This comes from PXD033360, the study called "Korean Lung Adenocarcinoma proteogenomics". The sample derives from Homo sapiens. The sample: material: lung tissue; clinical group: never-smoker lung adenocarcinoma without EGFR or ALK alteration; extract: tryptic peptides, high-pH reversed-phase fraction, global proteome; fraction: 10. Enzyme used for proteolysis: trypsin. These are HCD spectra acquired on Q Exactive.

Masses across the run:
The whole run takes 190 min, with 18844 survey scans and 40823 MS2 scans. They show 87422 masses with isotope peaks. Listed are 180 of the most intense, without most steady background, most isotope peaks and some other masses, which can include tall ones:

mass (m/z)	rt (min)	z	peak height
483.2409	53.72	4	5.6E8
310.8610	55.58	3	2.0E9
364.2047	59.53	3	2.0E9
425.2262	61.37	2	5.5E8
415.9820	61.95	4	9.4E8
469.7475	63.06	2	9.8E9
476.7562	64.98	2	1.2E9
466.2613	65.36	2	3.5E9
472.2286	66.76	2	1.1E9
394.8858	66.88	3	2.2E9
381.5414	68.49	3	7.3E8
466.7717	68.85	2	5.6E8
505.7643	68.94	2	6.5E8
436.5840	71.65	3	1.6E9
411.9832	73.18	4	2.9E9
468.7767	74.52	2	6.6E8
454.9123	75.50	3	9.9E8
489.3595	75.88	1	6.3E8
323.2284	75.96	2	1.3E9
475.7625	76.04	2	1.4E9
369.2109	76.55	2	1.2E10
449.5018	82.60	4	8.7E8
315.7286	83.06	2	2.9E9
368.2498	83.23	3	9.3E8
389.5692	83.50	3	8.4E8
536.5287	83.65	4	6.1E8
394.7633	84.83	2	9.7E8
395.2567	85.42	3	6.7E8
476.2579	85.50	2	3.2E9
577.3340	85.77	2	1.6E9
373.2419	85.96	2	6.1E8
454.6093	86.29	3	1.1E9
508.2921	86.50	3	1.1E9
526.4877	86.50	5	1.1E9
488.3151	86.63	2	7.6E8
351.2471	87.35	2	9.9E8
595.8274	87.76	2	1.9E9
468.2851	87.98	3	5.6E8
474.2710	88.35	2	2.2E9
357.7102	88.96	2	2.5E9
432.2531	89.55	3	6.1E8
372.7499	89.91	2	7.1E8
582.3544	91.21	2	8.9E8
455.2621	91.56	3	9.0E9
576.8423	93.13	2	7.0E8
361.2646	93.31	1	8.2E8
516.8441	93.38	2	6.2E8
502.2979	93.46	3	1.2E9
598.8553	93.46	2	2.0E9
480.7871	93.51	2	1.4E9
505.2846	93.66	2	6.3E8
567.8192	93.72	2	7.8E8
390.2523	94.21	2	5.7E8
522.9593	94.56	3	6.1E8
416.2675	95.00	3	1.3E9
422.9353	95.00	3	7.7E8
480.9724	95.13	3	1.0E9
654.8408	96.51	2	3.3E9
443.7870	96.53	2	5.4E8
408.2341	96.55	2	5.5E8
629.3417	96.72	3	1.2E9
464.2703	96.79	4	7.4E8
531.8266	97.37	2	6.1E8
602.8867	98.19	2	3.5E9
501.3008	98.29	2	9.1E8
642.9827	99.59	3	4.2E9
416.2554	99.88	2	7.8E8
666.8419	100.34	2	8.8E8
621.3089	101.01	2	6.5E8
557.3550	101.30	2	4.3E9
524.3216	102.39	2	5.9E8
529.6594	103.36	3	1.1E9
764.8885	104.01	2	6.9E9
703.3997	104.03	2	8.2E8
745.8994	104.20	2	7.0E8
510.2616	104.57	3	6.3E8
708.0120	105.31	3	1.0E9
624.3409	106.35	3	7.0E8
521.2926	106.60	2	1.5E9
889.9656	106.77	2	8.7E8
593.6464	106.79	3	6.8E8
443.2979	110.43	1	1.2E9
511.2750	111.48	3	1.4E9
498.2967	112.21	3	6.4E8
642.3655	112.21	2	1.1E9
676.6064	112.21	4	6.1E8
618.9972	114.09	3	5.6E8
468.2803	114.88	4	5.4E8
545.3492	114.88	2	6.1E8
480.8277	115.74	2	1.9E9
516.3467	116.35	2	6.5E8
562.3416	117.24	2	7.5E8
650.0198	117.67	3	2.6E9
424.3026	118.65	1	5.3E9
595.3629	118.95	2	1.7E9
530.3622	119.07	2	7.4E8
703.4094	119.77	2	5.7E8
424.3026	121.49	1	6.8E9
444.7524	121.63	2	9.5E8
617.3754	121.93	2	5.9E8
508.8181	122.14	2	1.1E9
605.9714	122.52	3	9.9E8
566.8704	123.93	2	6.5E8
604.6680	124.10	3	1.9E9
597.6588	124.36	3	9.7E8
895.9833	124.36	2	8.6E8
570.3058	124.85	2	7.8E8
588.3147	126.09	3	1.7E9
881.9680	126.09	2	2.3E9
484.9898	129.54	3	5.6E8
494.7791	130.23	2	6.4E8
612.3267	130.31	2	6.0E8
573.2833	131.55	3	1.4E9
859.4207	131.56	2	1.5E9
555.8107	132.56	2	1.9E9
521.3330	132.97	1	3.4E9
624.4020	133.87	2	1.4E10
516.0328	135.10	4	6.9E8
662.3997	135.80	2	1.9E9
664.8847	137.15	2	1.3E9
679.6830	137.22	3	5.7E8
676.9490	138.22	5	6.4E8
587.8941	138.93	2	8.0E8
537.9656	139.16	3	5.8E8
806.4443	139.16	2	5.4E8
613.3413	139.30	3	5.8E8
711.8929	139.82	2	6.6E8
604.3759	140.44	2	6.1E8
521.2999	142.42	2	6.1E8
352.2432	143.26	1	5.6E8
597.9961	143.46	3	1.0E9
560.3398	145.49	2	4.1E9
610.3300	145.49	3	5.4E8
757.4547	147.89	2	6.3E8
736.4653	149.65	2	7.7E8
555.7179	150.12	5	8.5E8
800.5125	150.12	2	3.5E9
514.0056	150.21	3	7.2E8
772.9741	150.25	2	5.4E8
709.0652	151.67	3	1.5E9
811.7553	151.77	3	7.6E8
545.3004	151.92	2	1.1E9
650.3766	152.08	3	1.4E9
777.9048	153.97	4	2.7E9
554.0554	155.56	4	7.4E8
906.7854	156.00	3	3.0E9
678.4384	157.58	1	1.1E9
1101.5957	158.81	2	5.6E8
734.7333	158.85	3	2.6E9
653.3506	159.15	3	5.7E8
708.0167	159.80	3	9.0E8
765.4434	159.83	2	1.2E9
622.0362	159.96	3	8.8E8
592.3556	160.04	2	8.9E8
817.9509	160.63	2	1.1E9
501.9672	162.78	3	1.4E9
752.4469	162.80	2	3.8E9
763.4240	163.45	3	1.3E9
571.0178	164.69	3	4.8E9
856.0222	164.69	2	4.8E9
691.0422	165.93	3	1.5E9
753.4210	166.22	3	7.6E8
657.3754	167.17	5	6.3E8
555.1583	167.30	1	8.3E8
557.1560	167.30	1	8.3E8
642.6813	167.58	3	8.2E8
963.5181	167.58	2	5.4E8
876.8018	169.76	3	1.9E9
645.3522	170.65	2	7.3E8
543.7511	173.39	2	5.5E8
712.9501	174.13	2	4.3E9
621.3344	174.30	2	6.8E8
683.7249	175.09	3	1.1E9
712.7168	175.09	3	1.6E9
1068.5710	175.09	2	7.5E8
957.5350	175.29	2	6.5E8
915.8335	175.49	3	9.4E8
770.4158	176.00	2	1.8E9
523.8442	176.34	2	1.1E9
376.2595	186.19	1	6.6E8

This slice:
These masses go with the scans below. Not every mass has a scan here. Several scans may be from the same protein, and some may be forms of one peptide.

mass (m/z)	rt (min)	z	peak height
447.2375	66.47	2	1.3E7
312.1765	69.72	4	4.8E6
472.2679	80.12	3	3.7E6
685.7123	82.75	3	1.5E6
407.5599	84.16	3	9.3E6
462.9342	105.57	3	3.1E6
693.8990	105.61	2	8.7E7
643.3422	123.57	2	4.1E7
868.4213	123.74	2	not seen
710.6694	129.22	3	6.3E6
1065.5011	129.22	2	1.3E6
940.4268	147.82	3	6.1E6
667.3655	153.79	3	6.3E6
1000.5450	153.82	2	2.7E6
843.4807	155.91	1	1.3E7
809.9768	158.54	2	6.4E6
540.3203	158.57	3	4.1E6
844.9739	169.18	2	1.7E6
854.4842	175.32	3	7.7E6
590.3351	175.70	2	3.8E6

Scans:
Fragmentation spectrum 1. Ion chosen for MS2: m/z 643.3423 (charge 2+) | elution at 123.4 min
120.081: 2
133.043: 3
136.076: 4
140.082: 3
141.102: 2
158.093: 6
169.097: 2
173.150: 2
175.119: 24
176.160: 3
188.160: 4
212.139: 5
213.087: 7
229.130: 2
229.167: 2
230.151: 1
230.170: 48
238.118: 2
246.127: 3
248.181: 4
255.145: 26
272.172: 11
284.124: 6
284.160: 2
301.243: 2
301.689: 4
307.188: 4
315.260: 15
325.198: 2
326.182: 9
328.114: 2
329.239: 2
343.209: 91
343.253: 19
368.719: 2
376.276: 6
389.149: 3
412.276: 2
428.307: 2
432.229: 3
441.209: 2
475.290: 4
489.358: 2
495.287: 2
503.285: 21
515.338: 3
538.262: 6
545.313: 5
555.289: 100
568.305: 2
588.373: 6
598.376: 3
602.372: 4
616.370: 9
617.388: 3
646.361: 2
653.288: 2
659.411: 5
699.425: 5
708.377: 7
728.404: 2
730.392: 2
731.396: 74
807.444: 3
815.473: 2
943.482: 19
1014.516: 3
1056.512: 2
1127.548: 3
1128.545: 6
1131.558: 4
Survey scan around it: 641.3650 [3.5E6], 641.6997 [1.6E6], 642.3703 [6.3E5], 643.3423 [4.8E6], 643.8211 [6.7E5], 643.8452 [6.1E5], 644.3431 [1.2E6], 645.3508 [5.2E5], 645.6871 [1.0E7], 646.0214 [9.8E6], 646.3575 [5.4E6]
Interpreted peaks:
m/z 175.119: y1
m/z 272.172: y2
m/z 343.209: y3
m/z 555.289: y5
m/z 343.253: b1
m/z 503.285: b2
m/z 616.370: b3
m/z 731.396: b4
m/z 943.482: b6
m/z 1014.516: b7
m/z 158.093: y1-NH3
m/z 255.145: y2-NH3
m/z 325.198: y3-H2O
m/z 326.182: y3-NH3
m/z 441.209: y4-NH3
m/z 538.262: y5-NH3
m/z 653.288: y6-NH3
m/z 315.260: a1
m/z 475.290: a2
m/z 588.373: a3
m/z 141.102: int(AP-CO)
m/z 169.097: int(AP)
m/z 213.087: int(DP)
m/z 284.124: int(PDA)
m/z 328.114: int(DPD)
m/z 389.149: int(C[Carbamidomethyl]LD)
m/z 133.043: C(cam) immonium
m/z 230.170: whole tag
Top hit: [TMT6plex]-IC[Carbamidomethyl]LDPDAPR (secure)

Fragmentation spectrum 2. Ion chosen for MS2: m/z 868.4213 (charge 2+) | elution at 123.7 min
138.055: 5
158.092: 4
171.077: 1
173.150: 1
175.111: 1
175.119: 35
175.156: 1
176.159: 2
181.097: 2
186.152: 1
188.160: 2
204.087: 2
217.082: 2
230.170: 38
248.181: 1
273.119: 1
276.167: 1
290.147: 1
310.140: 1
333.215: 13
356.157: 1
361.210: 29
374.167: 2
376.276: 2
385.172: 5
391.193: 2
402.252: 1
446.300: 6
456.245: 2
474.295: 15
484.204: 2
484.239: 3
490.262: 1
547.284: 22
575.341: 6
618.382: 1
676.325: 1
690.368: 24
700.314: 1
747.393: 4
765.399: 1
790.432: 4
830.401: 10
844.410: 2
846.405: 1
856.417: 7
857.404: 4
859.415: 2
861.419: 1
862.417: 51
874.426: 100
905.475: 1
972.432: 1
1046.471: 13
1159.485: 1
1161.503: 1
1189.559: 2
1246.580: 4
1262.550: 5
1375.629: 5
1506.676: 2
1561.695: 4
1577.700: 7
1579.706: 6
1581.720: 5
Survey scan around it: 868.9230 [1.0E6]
Interpreted peaks:
m/z 175.119: y1
m/z 290.147: y2
m/z 391.193: y3
m/z 490.262: y4
m/z 547.284: y5
m/z 676.325: y6
m/z 874.426: y8
m/z 1046.471: y10
m/z 1161.503: y11
m/z 1262.550: y12
m/z 1375.629: y13
m/z 361.210: b1
m/z 474.295: b2
m/z 575.341: b3
m/z 690.368: b4
m/z 747.393: b5
m/z 862.417: b6
m/z 1189.559: b9
m/z 1246.580: b10
m/z 158.092: y1-NH3
m/z 273.119: y2-NH3
m/z 374.167: y3-NH3
m/z 856.417: y8-H2O
m/z 857.404: y8-NH3
m/z 972.432: y9-NH3
m/z 844.410: b6-H2O
m/z 333.215: a1
m/z 446.300: a2
m/z 859.415: precursor-H2O^2
m/z 217.082: int(TD)
m/z 385.172: int(PTEG)
m/z 484.239: int(PTEGV)
m/z 230.170: whole tag
Top hit: [TMT6plex]-MLTDGDPTEGVTDR (secure)

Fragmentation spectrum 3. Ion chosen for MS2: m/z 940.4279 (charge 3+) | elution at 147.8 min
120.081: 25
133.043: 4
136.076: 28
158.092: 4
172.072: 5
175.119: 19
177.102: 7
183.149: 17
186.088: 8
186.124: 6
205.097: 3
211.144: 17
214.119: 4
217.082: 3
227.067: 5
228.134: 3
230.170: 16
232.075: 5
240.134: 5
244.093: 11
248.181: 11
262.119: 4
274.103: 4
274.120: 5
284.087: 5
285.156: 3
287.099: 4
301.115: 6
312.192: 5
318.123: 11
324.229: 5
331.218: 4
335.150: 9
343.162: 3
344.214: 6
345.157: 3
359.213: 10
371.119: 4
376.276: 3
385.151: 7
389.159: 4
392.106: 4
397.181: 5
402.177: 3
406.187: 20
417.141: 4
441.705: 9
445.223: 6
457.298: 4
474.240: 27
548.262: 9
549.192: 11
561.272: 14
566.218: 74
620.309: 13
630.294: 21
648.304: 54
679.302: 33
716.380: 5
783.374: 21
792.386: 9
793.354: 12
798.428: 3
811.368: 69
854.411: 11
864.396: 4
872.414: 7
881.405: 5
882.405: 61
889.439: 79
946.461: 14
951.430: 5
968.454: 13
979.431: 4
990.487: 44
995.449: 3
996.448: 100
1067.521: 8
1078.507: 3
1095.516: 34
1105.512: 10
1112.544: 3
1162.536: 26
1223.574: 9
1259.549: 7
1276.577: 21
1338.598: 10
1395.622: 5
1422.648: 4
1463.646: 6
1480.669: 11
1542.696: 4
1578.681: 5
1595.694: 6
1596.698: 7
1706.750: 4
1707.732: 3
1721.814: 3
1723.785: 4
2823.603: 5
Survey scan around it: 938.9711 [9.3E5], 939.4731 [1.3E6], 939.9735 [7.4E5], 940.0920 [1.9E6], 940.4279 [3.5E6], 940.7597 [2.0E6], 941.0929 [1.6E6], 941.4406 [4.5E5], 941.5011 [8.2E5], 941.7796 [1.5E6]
Interpreted peaks:
m/z 175.119: y1
m/z 335.150: y2
m/z 406.187: y3
m/z 566.218: y4
m/z 679.302: y5
m/z 792.386: y6
m/z 889.439: y7
m/z 445.223: y7^2
m/z 990.487: y8
m/z 1105.512: y9
m/z 1162.536: y10
m/z 1276.577: y11
m/z 1480.669: y13
m/z 1595.694: y14
m/z 359.213: b1
m/z 474.240: b2
m/z 561.272: b3
m/z 648.304: b4
m/z 811.368: b5
m/z 882.405: b6
m/z 996.448: b7
m/z 1095.516: b8
m/z 1223.574: b9
m/z 1338.598: b10
m/z 1395.622: b11
m/z 1542.696: b12
m/z 158.092: y1-NH3
m/z 318.123: y2-NH3
m/z 389.159: y3-NH3
m/z 549.192: y4-NH3
m/z 872.414: y7-NH3
m/z 1259.549: y11-NH3
m/z 1463.646: y13-NH3
m/z 1578.681: y14-NH3
m/z 995.449: y18-H2O^2
m/z 630.294: b4-H2O
m/z 793.354: b5-H2O
m/z 864.396: b6-H2O
m/z 979.431: b7-NH3
m/z 331.218: a1
m/z 620.309: a4
m/z 783.374: a5
m/z 854.411: a6
m/z 968.454: a7
m/z 1067.521: a8
m/z 172.072: int(NG)
m/z 177.102: int(GF-CO)
m/z 183.149: int(PL-CO)
m/z 186.088: int(AN)
m/z 186.124: int(NV-CO)
m/z 205.097: int(GF)
m/z 211.144: int(PL)
m/z 214.119: int(NV)
m/z 217.082: int(DT)
m/z 228.134: int(VQ)
m/z 232.075: int(C[Carbamidomethyl]A)
m/z 244.093: int(QD)
m/z 262.119: int(FN)
m/z 274.103: int(GDT)
m/z 274.120: int(IC[Carbamidomethyl])
m/z 285.156: int(ANV)
m/z 287.099: int(NGD)
m/z 301.115: int(QDG)
m/z 312.192: int(TPL)
m/z 324.229: int(PLI)
m/z 343.162: int(VQD)
m/z 345.157: int(IC[Carbamidomethyl]A)
m/z 392.106: int(C[Carbamidomethyl]AC[Carbamidomethyl])
m/z 120.081: F immonium
m/z 133.043: C(cam) immonium
m/z 136.076: Y immonium
m/z 230.170: whole tag
m/z 1596.698: y14 iso1
Top hit: [TMT6plex]-EDSSYANVQDGFNGDTPLIC[Carbamidomethyl]AC[Carbamidomethyl]R isolated at M+1 (secure)

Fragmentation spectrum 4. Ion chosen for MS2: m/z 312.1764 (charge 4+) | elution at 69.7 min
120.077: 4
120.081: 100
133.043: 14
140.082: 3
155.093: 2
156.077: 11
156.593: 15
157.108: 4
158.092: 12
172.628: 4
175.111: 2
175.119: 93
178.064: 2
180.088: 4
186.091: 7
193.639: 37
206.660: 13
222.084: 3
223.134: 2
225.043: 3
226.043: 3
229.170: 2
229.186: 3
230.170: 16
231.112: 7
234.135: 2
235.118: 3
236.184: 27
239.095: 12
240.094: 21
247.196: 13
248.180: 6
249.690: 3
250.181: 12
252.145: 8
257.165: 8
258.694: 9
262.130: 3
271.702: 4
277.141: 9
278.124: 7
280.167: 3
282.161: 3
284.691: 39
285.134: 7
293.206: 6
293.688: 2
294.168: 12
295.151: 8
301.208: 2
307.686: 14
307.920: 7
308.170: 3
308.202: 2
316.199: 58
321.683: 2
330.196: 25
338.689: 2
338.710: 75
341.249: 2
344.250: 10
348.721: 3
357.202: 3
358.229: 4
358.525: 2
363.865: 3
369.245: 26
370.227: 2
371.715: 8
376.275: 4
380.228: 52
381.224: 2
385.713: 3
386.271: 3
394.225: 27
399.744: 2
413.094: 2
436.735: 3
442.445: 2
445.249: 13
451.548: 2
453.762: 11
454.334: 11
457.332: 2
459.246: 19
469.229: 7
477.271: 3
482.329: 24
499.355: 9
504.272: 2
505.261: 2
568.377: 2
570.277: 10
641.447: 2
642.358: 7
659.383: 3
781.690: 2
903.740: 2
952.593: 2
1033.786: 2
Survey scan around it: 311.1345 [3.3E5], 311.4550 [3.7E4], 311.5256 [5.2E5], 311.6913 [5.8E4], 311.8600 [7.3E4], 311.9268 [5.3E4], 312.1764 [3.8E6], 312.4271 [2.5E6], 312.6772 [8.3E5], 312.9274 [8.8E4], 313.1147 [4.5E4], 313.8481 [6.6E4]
Interpreted peaks:
m/z 175.119: y1
m/z 156.593: y2^2
m/z 459.246: y3
m/z 386.271: b1
m/z 193.639: b1^2
m/z 499.355: b2
m/z 250.181: b2^2
m/z 659.383: b3
m/z 330.196: b3^2
m/z 394.225: b4^2
m/z 157.108: y1-H2O
m/z 158.092: y1-NH3
m/z 294.168: y2-H2O
m/z 295.151: y2-NH3
m/z 570.277: y4-NH3
m/z 482.329: b2-NH3
m/z 642.358: b3-NH3
m/z 321.683: b3-NH3^2
m/z 385.713: b4-NH3^2
m/z 307.920: precursor-NH3^4
m/z 120.081: F immonium
m/z 133.043: C(cam) immonium
m/z 230.170: whole tag
m/z 308.170: precursor-NH3^4 iso1
Top hit: [TMT6plex]-RLC[Carbamidomethyl]QFHR (secure)

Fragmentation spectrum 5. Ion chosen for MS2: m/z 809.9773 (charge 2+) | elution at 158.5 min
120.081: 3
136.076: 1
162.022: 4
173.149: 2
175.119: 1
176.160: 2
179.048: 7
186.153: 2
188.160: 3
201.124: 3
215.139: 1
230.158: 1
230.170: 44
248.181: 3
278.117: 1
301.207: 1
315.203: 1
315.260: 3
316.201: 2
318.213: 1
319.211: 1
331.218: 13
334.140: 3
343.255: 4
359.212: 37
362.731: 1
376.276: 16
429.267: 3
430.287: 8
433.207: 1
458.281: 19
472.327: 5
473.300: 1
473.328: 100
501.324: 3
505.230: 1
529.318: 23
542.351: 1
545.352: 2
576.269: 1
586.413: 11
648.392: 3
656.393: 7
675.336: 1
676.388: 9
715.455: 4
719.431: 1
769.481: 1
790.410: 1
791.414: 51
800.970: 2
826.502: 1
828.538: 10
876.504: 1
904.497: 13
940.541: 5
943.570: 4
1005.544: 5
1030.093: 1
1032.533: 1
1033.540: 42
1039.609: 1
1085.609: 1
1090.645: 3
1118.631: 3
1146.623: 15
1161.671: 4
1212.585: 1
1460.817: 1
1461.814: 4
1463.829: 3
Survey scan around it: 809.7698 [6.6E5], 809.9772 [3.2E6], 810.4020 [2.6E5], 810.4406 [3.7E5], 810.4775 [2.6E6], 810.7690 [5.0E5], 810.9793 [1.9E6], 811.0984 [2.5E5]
Interpreted peaks:
m/z 376.276: y1
m/z 473.328: y2
m/z 586.413: y3
m/z 715.455: y4
m/z 828.538: y5
m/z 943.570: y6
m/z 1161.671: y8
m/z 359.212: b1
m/z 458.281: b2
m/z 529.318: b3
m/z 676.388: b4
m/z 791.414: b5
m/z 904.497: b6
m/z 1033.540: b7
m/z 1146.623: b8
m/z 331.218: a1
m/z 430.287: a2
m/z 501.324: a3
m/z 648.392: a4
m/z 876.504: a6
m/z 1005.544: a7
m/z 1118.631: a8
m/z 800.970: precursor-H2O^2
m/z 334.140: int(AFD)
m/z 433.207: int(VAFD)
m/z 505.230: int(FDLE)
m/z 120.081: F immonium
m/z 230.170: whole tag
Top hit: [TMT6plex]-EVAFDLEIPK[TMT6plex] (secure)

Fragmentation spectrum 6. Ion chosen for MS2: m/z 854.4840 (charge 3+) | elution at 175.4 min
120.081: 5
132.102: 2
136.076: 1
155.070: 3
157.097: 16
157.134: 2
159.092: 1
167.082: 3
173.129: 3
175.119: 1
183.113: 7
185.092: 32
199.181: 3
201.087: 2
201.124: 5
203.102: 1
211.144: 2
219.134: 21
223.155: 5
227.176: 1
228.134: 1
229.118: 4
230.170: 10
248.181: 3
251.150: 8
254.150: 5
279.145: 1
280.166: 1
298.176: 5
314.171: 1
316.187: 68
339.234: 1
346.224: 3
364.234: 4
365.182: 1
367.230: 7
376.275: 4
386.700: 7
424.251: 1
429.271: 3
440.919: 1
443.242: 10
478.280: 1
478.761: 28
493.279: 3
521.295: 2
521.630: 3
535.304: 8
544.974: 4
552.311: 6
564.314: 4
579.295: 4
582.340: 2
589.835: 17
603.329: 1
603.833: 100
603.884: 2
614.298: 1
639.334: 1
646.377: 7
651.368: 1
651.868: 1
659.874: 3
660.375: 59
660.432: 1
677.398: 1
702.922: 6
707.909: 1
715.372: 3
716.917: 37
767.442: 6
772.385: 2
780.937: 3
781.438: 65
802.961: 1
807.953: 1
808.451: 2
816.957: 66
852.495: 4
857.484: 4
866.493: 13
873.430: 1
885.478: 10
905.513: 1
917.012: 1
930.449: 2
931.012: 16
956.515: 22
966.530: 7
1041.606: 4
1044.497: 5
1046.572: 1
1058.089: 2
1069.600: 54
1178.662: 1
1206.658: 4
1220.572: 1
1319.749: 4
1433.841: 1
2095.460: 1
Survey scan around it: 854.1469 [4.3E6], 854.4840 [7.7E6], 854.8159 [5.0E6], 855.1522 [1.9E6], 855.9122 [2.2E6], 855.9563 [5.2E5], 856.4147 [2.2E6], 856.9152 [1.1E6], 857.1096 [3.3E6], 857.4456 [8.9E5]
Interpreted peaks:
m/z 132.102: y1
m/z 219.134: y2
m/z 316.187: y3
m/z 429.271: y4
m/z 802.961: y15^2
m/z 367.230: b1
m/z 424.251: b2
m/z 552.311: b3
m/z 715.372: b4
m/z 386.700: b5^2
m/z 885.478: b6
m/z 443.242: b6^2
m/z 956.515: b7
m/z 478.761: b7^2
m/z 1069.600: b8
m/z 535.304: b8^2
m/z 1206.658: b9
m/z 603.833: b9^2
m/z 1319.749: b10
m/z 660.375: b10^2
m/z 716.917: b11^2
m/z 781.438: b12^2
m/z 816.957: b13^2
m/z 866.493: b14^2
m/z 931.012: b15^2
m/z 966.530: b16^2
m/z 201.124: y2-H2O
m/z 298.176: y3-H2O
m/z 651.368: b10-H2O^2
m/z 651.868: b10-NH3^2
m/z 707.909: b11-H2O^2
m/z 807.953: b13-H2O^2
m/z 808.451: b13-NH3^2
m/z 857.484: b14-H2O^2
m/z 339.234: a1
m/z 1041.606: a8
m/z 1178.662: a9
m/z 157.097: int(PS-CO)
m/z 167.082: int(PS-H2O)
m/z 185.092: int(PS)
m/z 199.181: int(LI-CO)
m/z 201.087: int(EA)
m/z 211.144: int(LP)
m/z 223.155: int(LH-CO)
m/z 227.176: int(LI)
m/z 229.118: int(VE)
m/z 251.150: int(LH)
m/z 314.171: int(IEA)
m/z 364.234: int(LHL)
m/z 493.279: int(HLIE)
m/z 136.076: Y immonium
m/z 230.170: whole tag
Top hit: [TMT6plex]-HGQYGLALHLIEAVEAISLPSL isolated at M+1 (secure)

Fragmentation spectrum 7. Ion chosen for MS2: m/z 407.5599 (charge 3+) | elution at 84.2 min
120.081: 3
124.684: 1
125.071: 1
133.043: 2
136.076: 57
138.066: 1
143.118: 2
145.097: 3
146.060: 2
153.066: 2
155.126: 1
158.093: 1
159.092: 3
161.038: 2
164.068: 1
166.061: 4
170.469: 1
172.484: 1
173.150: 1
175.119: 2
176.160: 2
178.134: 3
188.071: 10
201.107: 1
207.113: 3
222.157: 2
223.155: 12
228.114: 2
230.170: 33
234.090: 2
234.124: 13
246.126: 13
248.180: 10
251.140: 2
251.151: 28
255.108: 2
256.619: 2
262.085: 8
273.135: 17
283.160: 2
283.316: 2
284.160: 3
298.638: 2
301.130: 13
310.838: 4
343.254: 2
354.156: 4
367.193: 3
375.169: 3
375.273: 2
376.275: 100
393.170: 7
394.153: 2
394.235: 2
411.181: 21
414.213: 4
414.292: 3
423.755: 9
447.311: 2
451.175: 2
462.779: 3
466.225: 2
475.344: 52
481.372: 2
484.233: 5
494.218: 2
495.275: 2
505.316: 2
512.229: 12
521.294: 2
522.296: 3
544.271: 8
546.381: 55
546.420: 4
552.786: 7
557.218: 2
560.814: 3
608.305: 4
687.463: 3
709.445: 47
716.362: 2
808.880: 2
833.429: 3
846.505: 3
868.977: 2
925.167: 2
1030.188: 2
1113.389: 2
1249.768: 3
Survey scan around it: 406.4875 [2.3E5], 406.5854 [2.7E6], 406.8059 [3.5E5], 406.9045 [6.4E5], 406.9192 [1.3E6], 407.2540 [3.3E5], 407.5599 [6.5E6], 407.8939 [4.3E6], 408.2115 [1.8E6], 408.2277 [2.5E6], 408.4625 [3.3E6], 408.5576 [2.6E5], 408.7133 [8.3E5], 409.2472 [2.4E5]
Interpreted peaks:
m/z 376.275: y1
m/z 475.344: y2
m/z 546.381: y3
m/z 709.445: y4
m/z 846.505: y5
m/z 423.755: y5^2
m/z 262.085: b2
m/z 375.169: b3
m/z 512.229: b4
m/z 256.619: b4^2
m/z 494.218: b4-H2O
m/z 234.090: a2
m/z 484.233: a4
m/z 223.155: int(LH-CO)
m/z 251.151: int(LH)
m/z 273.135: int(HY-CO)
m/z 301.130: int(HY)
m/z 411.181: int(C[Carbamidomethyl]LH)
m/z 414.213: int(LHY)
m/z 133.043: C(cam) immonium
m/z 136.076: Y immonium
m/z 230.170: whole tag
Top hit: TC[Carbamidomethyl]LHYAVK[TMT6plex] (secure)

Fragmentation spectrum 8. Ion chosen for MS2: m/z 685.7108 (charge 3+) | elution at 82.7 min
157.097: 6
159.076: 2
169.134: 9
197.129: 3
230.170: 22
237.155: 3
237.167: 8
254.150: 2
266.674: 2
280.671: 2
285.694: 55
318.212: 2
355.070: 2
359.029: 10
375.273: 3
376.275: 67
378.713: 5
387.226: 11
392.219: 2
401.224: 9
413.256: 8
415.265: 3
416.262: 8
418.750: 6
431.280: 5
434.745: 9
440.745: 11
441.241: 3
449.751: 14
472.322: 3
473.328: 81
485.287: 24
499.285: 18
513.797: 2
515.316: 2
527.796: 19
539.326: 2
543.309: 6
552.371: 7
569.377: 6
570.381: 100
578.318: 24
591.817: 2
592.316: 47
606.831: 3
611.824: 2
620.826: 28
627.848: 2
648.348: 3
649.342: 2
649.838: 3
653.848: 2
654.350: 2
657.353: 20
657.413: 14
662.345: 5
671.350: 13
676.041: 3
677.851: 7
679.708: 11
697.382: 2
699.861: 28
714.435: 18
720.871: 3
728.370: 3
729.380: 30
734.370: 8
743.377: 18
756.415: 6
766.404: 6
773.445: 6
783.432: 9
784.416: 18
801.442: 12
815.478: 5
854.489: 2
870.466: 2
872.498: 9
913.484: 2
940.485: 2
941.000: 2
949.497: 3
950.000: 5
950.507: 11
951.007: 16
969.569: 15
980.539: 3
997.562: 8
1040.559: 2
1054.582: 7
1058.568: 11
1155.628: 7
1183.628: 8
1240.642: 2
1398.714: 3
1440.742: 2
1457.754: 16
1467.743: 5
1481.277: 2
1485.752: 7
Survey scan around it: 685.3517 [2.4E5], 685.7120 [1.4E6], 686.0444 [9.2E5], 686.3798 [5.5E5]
Interpreted peaks:
m/z 376.275: y1
m/z 473.328: y2
m/z 237.167: y2^2
m/z 570.381: y3
m/z 285.694: y3^2
m/z 657.413: y4
m/z 714.435: y5
m/z 815.478: y6
m/z 872.498: y7
m/z 1058.568: y9
m/z 627.848: y11^2
m/z 237.155: b2^2
m/z 280.671: b3^2
m/z 801.442: b6
m/z 401.224: b6^2
m/z 449.751: b7^2
m/z 997.562: b8
m/z 499.285: b8^2
m/z 1054.582: b9
m/z 527.796: b9^2
m/z 1183.628: b10
m/z 592.316: b10^2
m/z 1240.642: b11
m/z 620.826: b11^2
m/z 671.350: b12^2
m/z 1398.714: b13
m/z 699.861: b13^2
m/z 1485.752: b14
m/z 743.377: b14^2
m/z 552.371: y3-H2O
m/z 854.489: y7-H2O
m/z 1040.559: y9-H2O
m/z 543.309: b3-NH3
m/z 697.382: b5-NH3
m/z 783.432: b6-H2O
m/z 784.416: b6-NH3
m/z 392.219: b6-H2O^2
m/z 440.745: b7-H2O^2
m/z 441.241: b7-NH3^2
m/z 980.539: b8-NH3
m/z 611.824: b11-H2O^2
m/z 662.345: b12-H2O^2
m/z 1467.743: b14-H2O
m/z 734.370: b14-H2O^2
m/z 773.445: a6
m/z 969.569: a8
m/z 1155.628: a10
m/z 1457.754: a14
m/z 679.708: precursor-H2O^3
m/z 157.097: int(VG)
m/z 159.076: int(GT)
m/z 169.134: int(PV-CO)
m/z 197.129: int(PV)
m/z 254.150: int(PVG)
m/z 230.170: whole tag
Top hit: [TMT6plex]-SRSPGSPVGEGTGSPPK[TMT6plex] (secure)

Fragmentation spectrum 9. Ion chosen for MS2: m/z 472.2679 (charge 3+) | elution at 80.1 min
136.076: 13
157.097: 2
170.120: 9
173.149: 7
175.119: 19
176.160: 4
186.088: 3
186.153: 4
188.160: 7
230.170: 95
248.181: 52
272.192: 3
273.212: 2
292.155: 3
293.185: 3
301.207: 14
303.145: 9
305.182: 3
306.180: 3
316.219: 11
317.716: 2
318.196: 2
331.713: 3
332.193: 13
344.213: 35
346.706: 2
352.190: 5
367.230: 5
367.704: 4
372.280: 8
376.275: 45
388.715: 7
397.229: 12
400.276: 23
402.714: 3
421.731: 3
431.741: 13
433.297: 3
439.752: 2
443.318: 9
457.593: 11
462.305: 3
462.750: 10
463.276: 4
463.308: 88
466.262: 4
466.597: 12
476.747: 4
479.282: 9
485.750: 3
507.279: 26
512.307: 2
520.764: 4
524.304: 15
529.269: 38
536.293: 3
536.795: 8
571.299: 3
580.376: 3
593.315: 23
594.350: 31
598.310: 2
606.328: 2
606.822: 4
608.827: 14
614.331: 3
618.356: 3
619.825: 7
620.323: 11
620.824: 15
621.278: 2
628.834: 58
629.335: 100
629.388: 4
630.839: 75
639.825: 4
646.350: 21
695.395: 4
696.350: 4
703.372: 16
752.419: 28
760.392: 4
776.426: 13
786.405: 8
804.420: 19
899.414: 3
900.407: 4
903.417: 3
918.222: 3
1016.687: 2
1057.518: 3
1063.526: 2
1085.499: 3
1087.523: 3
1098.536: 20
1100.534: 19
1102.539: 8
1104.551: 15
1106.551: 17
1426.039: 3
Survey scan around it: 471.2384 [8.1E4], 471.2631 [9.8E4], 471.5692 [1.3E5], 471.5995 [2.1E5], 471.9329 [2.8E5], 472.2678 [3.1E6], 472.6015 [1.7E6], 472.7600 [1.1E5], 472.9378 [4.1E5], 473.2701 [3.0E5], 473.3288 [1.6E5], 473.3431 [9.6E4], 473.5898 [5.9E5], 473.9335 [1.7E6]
Interpreted peaks:
m/z 376.275: y1
m/z 463.308: y2
m/z 594.350: y3
m/z 695.395: y4
m/z 752.419: y5
m/z 536.293: y7^2
m/z 344.213: b1
m/z 507.279: b2
m/z 332.193: b3^2
m/z 476.747: b6^2
m/z 367.704: y5-H2O^2
m/z 646.350: b3-NH3
m/z 703.372: b4-NH3
m/z 352.190: b4-NH3^2
m/z 804.420: b5-NH3
m/z 402.714: b5-NH3^2
m/z 316.219: a1
m/z 479.282: a2
m/z 466.262: precursor-H2O^3
m/z 466.597: precursor-NH3^3
m/z 136.076: Y immonium
m/z 230.170: whole tag
Top hit: [TMT6plex]-NYRGTMSK[TMT6plex] (secure)

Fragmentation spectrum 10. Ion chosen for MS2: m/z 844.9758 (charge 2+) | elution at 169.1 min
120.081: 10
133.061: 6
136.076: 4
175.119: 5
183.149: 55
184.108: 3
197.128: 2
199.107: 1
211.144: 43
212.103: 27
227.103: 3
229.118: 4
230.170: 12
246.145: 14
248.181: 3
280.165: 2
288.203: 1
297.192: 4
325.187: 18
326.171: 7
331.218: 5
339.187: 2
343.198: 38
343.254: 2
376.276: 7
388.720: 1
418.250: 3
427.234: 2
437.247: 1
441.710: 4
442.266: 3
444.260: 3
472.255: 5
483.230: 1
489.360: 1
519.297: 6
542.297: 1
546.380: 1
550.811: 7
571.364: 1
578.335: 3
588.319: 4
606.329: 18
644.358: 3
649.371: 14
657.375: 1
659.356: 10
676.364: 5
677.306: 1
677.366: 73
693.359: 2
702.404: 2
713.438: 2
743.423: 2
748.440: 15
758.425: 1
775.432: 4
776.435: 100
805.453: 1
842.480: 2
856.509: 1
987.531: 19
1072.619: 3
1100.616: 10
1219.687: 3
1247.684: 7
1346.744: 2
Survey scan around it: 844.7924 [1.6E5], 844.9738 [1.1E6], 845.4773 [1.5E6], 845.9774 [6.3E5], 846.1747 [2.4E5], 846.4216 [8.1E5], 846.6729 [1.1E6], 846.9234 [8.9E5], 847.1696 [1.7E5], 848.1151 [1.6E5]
Interpreted peaks:
m/z 133.061: y1
m/z 246.145: y2
m/z 343.198: y3
m/z 442.266: y4
m/z 331.218: b1
m/z 418.250: b2
m/z 519.297: b3
m/z 606.329: b4
m/z 677.366: b5
m/z 776.435: b6
m/z 987.531: b8
m/z 1100.616: b9
m/z 1247.684: b10
m/z 1346.744: b11
m/z 229.118: y2-NH3
m/z 325.187: y3-H2O
m/z 326.171: y3-NH3
m/z 588.319: b4-H2O
m/z 659.356: b5-H2O
m/z 758.425: b6-H2O
m/z 578.335: a4
m/z 649.371: a5
m/z 748.440: a6
m/z 1072.619: a9
m/z 1219.687: a10
m/z 183.149: int(PL-CO)
m/z 184.108: int(PN-CO)
m/z 197.128: int(VP)
m/z 211.144: int(PL)
m/z 212.103: int(PN)
m/z 472.255: int(PNLF)
m/z 120.081: F immonium
m/z 230.170: whole tag
Top hit: [TMT6plex]-TSTSAVPNLFVPLN (secure)

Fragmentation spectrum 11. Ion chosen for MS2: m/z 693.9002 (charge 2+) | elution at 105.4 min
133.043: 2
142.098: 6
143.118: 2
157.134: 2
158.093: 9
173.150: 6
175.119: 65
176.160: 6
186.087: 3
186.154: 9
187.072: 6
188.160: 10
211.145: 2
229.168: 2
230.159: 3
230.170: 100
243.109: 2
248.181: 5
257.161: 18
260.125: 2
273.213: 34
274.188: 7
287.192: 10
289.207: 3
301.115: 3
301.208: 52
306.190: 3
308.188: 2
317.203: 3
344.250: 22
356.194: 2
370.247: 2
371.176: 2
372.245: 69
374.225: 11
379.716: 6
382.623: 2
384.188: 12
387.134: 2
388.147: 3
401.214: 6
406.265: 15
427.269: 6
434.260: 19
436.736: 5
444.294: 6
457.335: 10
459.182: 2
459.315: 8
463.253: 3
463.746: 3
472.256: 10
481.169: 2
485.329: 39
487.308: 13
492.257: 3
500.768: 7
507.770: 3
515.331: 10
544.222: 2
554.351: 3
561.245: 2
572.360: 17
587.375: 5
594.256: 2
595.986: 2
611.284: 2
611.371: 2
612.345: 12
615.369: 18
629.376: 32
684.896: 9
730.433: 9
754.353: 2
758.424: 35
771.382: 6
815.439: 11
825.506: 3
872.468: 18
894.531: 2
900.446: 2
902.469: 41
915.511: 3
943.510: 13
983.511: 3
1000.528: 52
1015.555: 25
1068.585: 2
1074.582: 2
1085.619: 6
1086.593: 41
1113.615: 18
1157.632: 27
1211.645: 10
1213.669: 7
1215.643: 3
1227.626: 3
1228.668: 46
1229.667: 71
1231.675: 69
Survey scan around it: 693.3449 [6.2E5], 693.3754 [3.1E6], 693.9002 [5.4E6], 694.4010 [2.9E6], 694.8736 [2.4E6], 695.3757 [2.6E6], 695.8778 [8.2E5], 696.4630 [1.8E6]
Interpreted peaks:
m/z 175.119: y1
m/z 274.188: y2
m/z 444.294: y4
m/z 515.331: y5
m/z 379.716: y7^2
m/z 815.439: y8
m/z 902.469: y9
m/z 1015.555: y10
m/z 1086.593: y11
m/z 301.208: b1
m/z 372.245: b2
m/z 485.329: b3
m/z 572.360: b4
m/z 758.424: b6
m/z 872.468: b7
m/z 943.510: b8
m/z 1000.528: b9
m/z 1113.615: b10
m/z 158.093: y1-NH3
m/z 257.161: y2-NH3
m/z 370.247: y3-NH3
m/z 427.269: y4-NH3
m/z 612.345: y6-NH3
m/z 1068.585: y11-H2O
m/z 554.351: b4-H2O
m/z 611.371: b5-H2O
m/z 273.213: a1
m/z 344.250: a2
m/z 457.335: a3
m/z 730.433: a6
m/z 915.511: a8
m/z 1085.619: a10
m/z 684.896: precursor-H2O^2
m/z 186.087: int(NA)
m/z 187.072: int(GE)
m/z 243.109: int(NAG)
m/z 301.115: int(GEN)
m/z 356.194: int(NAGL)
m/z 388.147: int(SGEN)
m/z 230.170: whole tag
Top hit: [TMT6plex]-AAISGENAGLVR (secure)

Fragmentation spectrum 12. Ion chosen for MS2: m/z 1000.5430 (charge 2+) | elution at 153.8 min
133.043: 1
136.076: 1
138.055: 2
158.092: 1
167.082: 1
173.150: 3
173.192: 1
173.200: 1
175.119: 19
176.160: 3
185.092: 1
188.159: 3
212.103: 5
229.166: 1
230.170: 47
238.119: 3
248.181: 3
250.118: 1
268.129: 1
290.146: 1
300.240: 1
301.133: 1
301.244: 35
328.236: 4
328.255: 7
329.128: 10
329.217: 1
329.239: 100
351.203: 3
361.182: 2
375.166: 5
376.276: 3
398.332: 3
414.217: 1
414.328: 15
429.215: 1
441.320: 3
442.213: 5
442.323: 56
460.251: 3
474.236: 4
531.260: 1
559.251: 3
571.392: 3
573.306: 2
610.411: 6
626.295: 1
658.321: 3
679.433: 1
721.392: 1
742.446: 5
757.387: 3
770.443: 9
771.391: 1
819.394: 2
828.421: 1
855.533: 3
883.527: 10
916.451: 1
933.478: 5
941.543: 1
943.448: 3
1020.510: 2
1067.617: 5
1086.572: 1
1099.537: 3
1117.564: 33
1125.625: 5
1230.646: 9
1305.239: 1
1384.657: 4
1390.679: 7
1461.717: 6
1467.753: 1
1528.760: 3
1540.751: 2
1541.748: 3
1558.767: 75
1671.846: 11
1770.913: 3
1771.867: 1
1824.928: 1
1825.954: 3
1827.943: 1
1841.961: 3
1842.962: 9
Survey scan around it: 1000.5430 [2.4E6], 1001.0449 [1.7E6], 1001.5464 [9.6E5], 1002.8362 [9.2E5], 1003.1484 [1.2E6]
Interpreted peaks:
m/z 175.119: y1
m/z 290.146: y2
m/z 361.182: y3
m/z 460.251: y4
m/z 933.478: y8
m/z 1020.510: y9
m/z 1117.564: y10
m/z 1230.646: y11
m/z 1390.679: y12
m/z 1461.717: y13
m/z 1558.767: y14
m/z 1671.846: y15
m/z 329.239: b1
m/z 442.323: b2
m/z 610.411: b4
m/z 770.443: b5
m/z 883.527: b6
m/z 1067.617: b8
m/z 158.092: y1-NH3
m/z 819.394: y7-NH3
m/z 916.451: y8-NH3
m/z 1540.751: y14-H2O
m/z 1541.748: y14-NH3
m/z 301.244: a1
m/z 414.328: a2
m/z 742.446: a5
m/z 855.533: a6
m/z 167.082: int(PS-H2O)
m/z 185.092: int(PS)
m/z 212.103: int(PN)
m/z 329.128: int(PAC[Carbamidomethyl])
m/z 375.166: int(PNY)
m/z 442.213: int(IPAC[Carbamidomethyl])
m/z 474.236: int(PNYV)
m/z 559.251: int(PSPNY)
m/z 573.306: int(PNYVV)
m/z 626.295: int(PAC[Carbamidomethyl]LPS)
m/z 658.321: int(PSPNYV)
m/z 133.043: C(cam) immonium
m/z 136.076: Y immonium
m/z 230.170: whole tag
Top hit: [TMT6plex]-VIPAC[Carbamidomethyl]LPSPNYVVADR (secure)

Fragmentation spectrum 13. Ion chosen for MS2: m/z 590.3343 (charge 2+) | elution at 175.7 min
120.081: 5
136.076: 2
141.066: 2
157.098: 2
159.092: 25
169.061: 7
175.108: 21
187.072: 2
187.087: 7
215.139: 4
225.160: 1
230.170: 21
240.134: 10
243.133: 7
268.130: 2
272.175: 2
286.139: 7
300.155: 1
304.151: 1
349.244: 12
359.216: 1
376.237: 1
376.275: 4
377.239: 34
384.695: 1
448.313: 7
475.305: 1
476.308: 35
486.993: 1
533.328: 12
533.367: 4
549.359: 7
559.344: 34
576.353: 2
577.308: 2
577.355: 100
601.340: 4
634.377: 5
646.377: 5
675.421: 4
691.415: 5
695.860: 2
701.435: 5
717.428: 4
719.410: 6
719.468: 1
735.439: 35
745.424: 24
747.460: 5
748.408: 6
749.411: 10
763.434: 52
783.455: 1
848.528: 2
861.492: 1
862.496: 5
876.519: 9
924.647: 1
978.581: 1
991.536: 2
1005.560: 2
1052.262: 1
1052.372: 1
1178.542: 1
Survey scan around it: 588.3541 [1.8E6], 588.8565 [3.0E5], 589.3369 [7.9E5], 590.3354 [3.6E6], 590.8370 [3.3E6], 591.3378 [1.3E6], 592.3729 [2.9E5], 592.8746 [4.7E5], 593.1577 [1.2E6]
Interpreted peaks:
m/z 175.108: y2
m/z 304.151: y3
m/z 377.239: b1
m/z 476.308: b2
m/z 577.355: b3
m/z 763.434: b4
m/z 876.519: b5
m/z 1005.560: b6
m/z 157.098: y2-H2O
m/z 286.139: y3-H2O
m/z 559.344: b3-H2O
m/z 745.424: b4-H2O
m/z 349.244: a1
m/z 448.313: a2
m/z 549.359: a3
m/z 735.439: a4
m/z 848.528: a5
m/z 169.061: int(EG-H2O)
m/z 187.072: int(EG)
m/z 215.139: int(IE-CO)
m/z 243.133: int(IE)
m/z 300.155: int(IEG)
m/z 120.081: F immonium
m/z 159.092: W immonium
m/z 230.170: whole tag
Top hit: [TMT6plex]-FVTWIEGV (secure)

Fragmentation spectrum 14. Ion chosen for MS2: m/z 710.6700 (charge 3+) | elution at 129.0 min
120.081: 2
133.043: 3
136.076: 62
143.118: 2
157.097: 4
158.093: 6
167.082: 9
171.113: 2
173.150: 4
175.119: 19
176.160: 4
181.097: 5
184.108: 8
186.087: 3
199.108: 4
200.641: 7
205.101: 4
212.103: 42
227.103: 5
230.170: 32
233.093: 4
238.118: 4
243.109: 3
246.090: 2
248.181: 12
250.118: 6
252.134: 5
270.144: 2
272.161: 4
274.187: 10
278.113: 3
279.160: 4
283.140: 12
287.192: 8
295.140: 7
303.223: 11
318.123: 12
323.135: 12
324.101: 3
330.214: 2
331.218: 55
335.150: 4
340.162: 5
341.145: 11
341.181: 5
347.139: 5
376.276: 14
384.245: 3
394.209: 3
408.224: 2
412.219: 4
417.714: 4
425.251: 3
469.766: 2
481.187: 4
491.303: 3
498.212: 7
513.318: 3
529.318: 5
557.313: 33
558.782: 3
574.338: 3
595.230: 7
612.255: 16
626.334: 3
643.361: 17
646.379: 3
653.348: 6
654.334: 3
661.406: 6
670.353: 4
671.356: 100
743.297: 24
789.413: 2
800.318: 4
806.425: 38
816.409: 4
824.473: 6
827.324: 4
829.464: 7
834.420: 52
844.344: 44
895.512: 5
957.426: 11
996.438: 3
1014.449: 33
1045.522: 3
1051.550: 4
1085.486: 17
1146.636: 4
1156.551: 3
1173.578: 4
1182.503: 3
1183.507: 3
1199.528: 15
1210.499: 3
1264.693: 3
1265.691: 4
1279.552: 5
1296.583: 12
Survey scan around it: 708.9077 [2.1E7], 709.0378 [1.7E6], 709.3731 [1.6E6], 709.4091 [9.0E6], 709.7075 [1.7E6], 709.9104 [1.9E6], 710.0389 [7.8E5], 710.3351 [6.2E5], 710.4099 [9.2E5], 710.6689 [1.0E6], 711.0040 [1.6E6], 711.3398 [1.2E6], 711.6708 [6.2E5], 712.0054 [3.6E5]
Interpreted peaks:
m/z 175.119: y1
m/z 335.150: y2
m/z 498.212: y3
m/z 612.255: y4
m/z 743.297: y5
m/z 844.344: y6
m/z 957.426: y7
m/z 1014.449: y8
m/z 1085.486: y9
m/z 1199.528: y10
m/z 1296.583: y11
m/z 331.218: b1
m/z 557.313: b3
m/z 671.356: b4
m/z 834.420: b5
m/z 1045.522: b7
m/z 1173.578: b9
m/z 158.093: y1-NH3
m/z 318.123: y2-NH3
m/z 481.187: y3-NH3
m/z 595.230: y4-NH3
m/z 827.324: y6-NH3
m/z 996.438: y8-H2O
m/z 1182.503: y10-NH3
m/z 1279.552: y11-NH3
m/z 653.348: b4-H2O
m/z 654.334: b4-NH3
m/z 816.409: b5-H2O
m/z 1156.551: b9-NH3
m/z 303.223: a1
m/z 529.318: a3
m/z 643.361: a4
m/z 806.425: a5
m/z 143.118: int(GL-CO)
m/z 171.113: int(GL)
m/z 184.108: int(PN-CO)
m/z 186.087: int(NA)
m/z 199.108: int(PE-CO)
m/z 205.101: int(TM-CO)
m/z 212.103: int(PN)
m/z 227.103: int(PE)
m/z 233.093: int(TM)
m/z 243.109: int(NAG)
m/z 246.090: int(MN)
m/z 250.118: int(NY-CO)
m/z 272.161: int(GLT)
m/z 278.113: int(NY)
m/z 283.140: int(PNA)
m/z 323.135: int(PEN-H2O)
m/z 324.101: int(YC[Carbamidomethyl])
m/z 340.162: int(PNAG)
m/z 341.145: int(PEN)
m/z 347.139: int(TMN)
m/z 133.043: C(cam) immonium
m/z 136.076: Y immonium
m/z 230.170: whole tag
m/z 1183.507: y10-NH3 iso1
Top hit: [TMT6plex]-TPENYPNAGLTMNYC[Carbamidomethyl]R (secure)

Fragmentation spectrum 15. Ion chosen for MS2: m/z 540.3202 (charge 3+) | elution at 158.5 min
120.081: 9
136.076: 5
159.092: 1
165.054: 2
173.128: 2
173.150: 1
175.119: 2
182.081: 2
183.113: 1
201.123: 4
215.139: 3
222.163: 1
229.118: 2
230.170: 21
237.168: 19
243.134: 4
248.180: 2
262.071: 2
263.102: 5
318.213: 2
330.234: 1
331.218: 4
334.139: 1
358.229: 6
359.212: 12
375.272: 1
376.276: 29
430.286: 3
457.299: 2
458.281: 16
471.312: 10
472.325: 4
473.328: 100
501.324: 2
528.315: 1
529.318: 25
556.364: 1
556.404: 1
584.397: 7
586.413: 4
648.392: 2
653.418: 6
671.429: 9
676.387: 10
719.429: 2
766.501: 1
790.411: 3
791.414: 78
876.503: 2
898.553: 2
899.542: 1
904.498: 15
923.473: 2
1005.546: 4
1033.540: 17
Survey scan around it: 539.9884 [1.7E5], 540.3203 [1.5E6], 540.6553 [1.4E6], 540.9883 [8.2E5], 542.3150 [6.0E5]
The same neutral mass as scan 5, in a different charge state and at about the same time. Shared peaks include that scan's b3, b4, b5, b6, b7, y1, y2 and y3.
Interpreted peaks:
m/z 376.276: y1
m/z 473.328: y2
m/z 237.168: y2^2
m/z 586.413: y3
m/z 358.229: y4^2
m/z 359.212: b1
m/z 458.281: b2
m/z 529.318: b3
m/z 676.387: b4
m/z 791.414: b5
m/z 904.498: b6
m/z 1033.540: b7
m/z 331.218: a1
m/z 430.286: a2
m/z 501.324: a3
m/z 648.392: a4
m/z 876.503: a6
m/z 1005.546: a7
m/z 201.123: int(DL-CO)
m/z 215.139: int(LE-CO)
m/z 229.118: int(DL)
m/z 243.134: int(LE)
m/z 263.102: int(FD)
m/z 334.139: int(AFD)
m/z 120.081: F immonium
m/z 230.170: whole tag
Top hit: [TMT6plex]-EVAFDLEIPK[TMT6plex] (secure)

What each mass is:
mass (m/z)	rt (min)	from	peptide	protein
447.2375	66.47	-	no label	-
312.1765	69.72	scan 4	[TMT6plex]-RLC[Carbamidomethyl]QFHR	BUB3
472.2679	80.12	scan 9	[TMT6plex]-NYRGTMSK[TMT6plex]	PLG
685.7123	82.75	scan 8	[TMT6plex]-SRSPGSPVGEGTGSPPK[TMT6plex]	ADD1
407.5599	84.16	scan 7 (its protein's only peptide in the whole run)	TC[Carbamidomethyl]LHYAVK[TMT6plex]	ANKRD22 (rests on one peptide)
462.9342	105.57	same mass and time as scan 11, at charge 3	[TMT6plex]-AAISGENAGLVR	ITIH1
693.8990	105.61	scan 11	[TMT6plex]-AAISGENAGLVR	ITIH1
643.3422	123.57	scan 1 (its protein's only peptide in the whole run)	[TMT6plex]-IC[Carbamidomethyl]LDPDAPR	PPBP (rests on one peptide)
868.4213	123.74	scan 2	[TMT6plex]-MLTDGDPTEGVTDR	ITIH1
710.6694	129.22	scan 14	[TMT6plex]-TPENYPNAGLTMNYC[Carbamidomethyl]R	PLG
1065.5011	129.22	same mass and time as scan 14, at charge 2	[TMT6plex]-TPENYPNAGLTMNYC[Carbamidomethyl]R	PLG
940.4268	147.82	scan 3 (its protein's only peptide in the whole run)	[TMT6plex]-EDSSYANVQDGFNGDTPLIC[Carbamidomethyl]AC[Carbamidomethyl]R isolated at M+1	ANKRD22 (rests on one peptide)
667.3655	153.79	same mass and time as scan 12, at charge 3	[TMT6plex]-VIPAC[Carbamidomethyl]LPSPNYVVADR	PLG
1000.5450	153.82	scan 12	[TMT6plex]-VIPAC[Carbamidomethyl]LPSPNYVVADR	PLG
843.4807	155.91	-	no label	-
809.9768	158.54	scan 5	[TMT6plex]-EVAFDLEIPK[TMT6plex]	ITIH1
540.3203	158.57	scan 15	[TMT6plex]-EVAFDLEIPK[TMT6plex]	ITIH1
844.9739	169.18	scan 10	[TMT6plex]-TSTSAVPNLFVPLN	ADD1
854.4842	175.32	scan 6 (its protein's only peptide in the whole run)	[TMT6plex]-HGQYGLALHLIEAVEAISLPSL isolated at M+1	RAB3GAP2 (rests on one peptide)
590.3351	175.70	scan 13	[TMT6plex]-FVTWIEGV	PLG

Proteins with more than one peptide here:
- Scans 2, 5, 11 and 15: 3 peptides of Inter-alpha-trypsin inhibitor heavy chain H1 (ITIH1, P19827). These scans cover residues 84-93, 126-137 and 400-413 of its 911 residues.
- Scans 3 and 7: 2 peptides of Ankyrin repeat domain-containing protein 22 (ANKRD22, Q5VYY1). These scans cover residues 27-49 and 75-82 of its 191 residues.
- Scans 8 and 10: 2 peptides of Alpha-adducin (ADD1, P35611). These scans cover residues 353-369 and 480-493 of its 737 residues.
- Scans 9, 12, 13 and 14: 4 peptides of Plasminogen (PLG, P00747). These scans cover residues 110-117, 412-427, 681-696 and 799-806 of its 810 residues.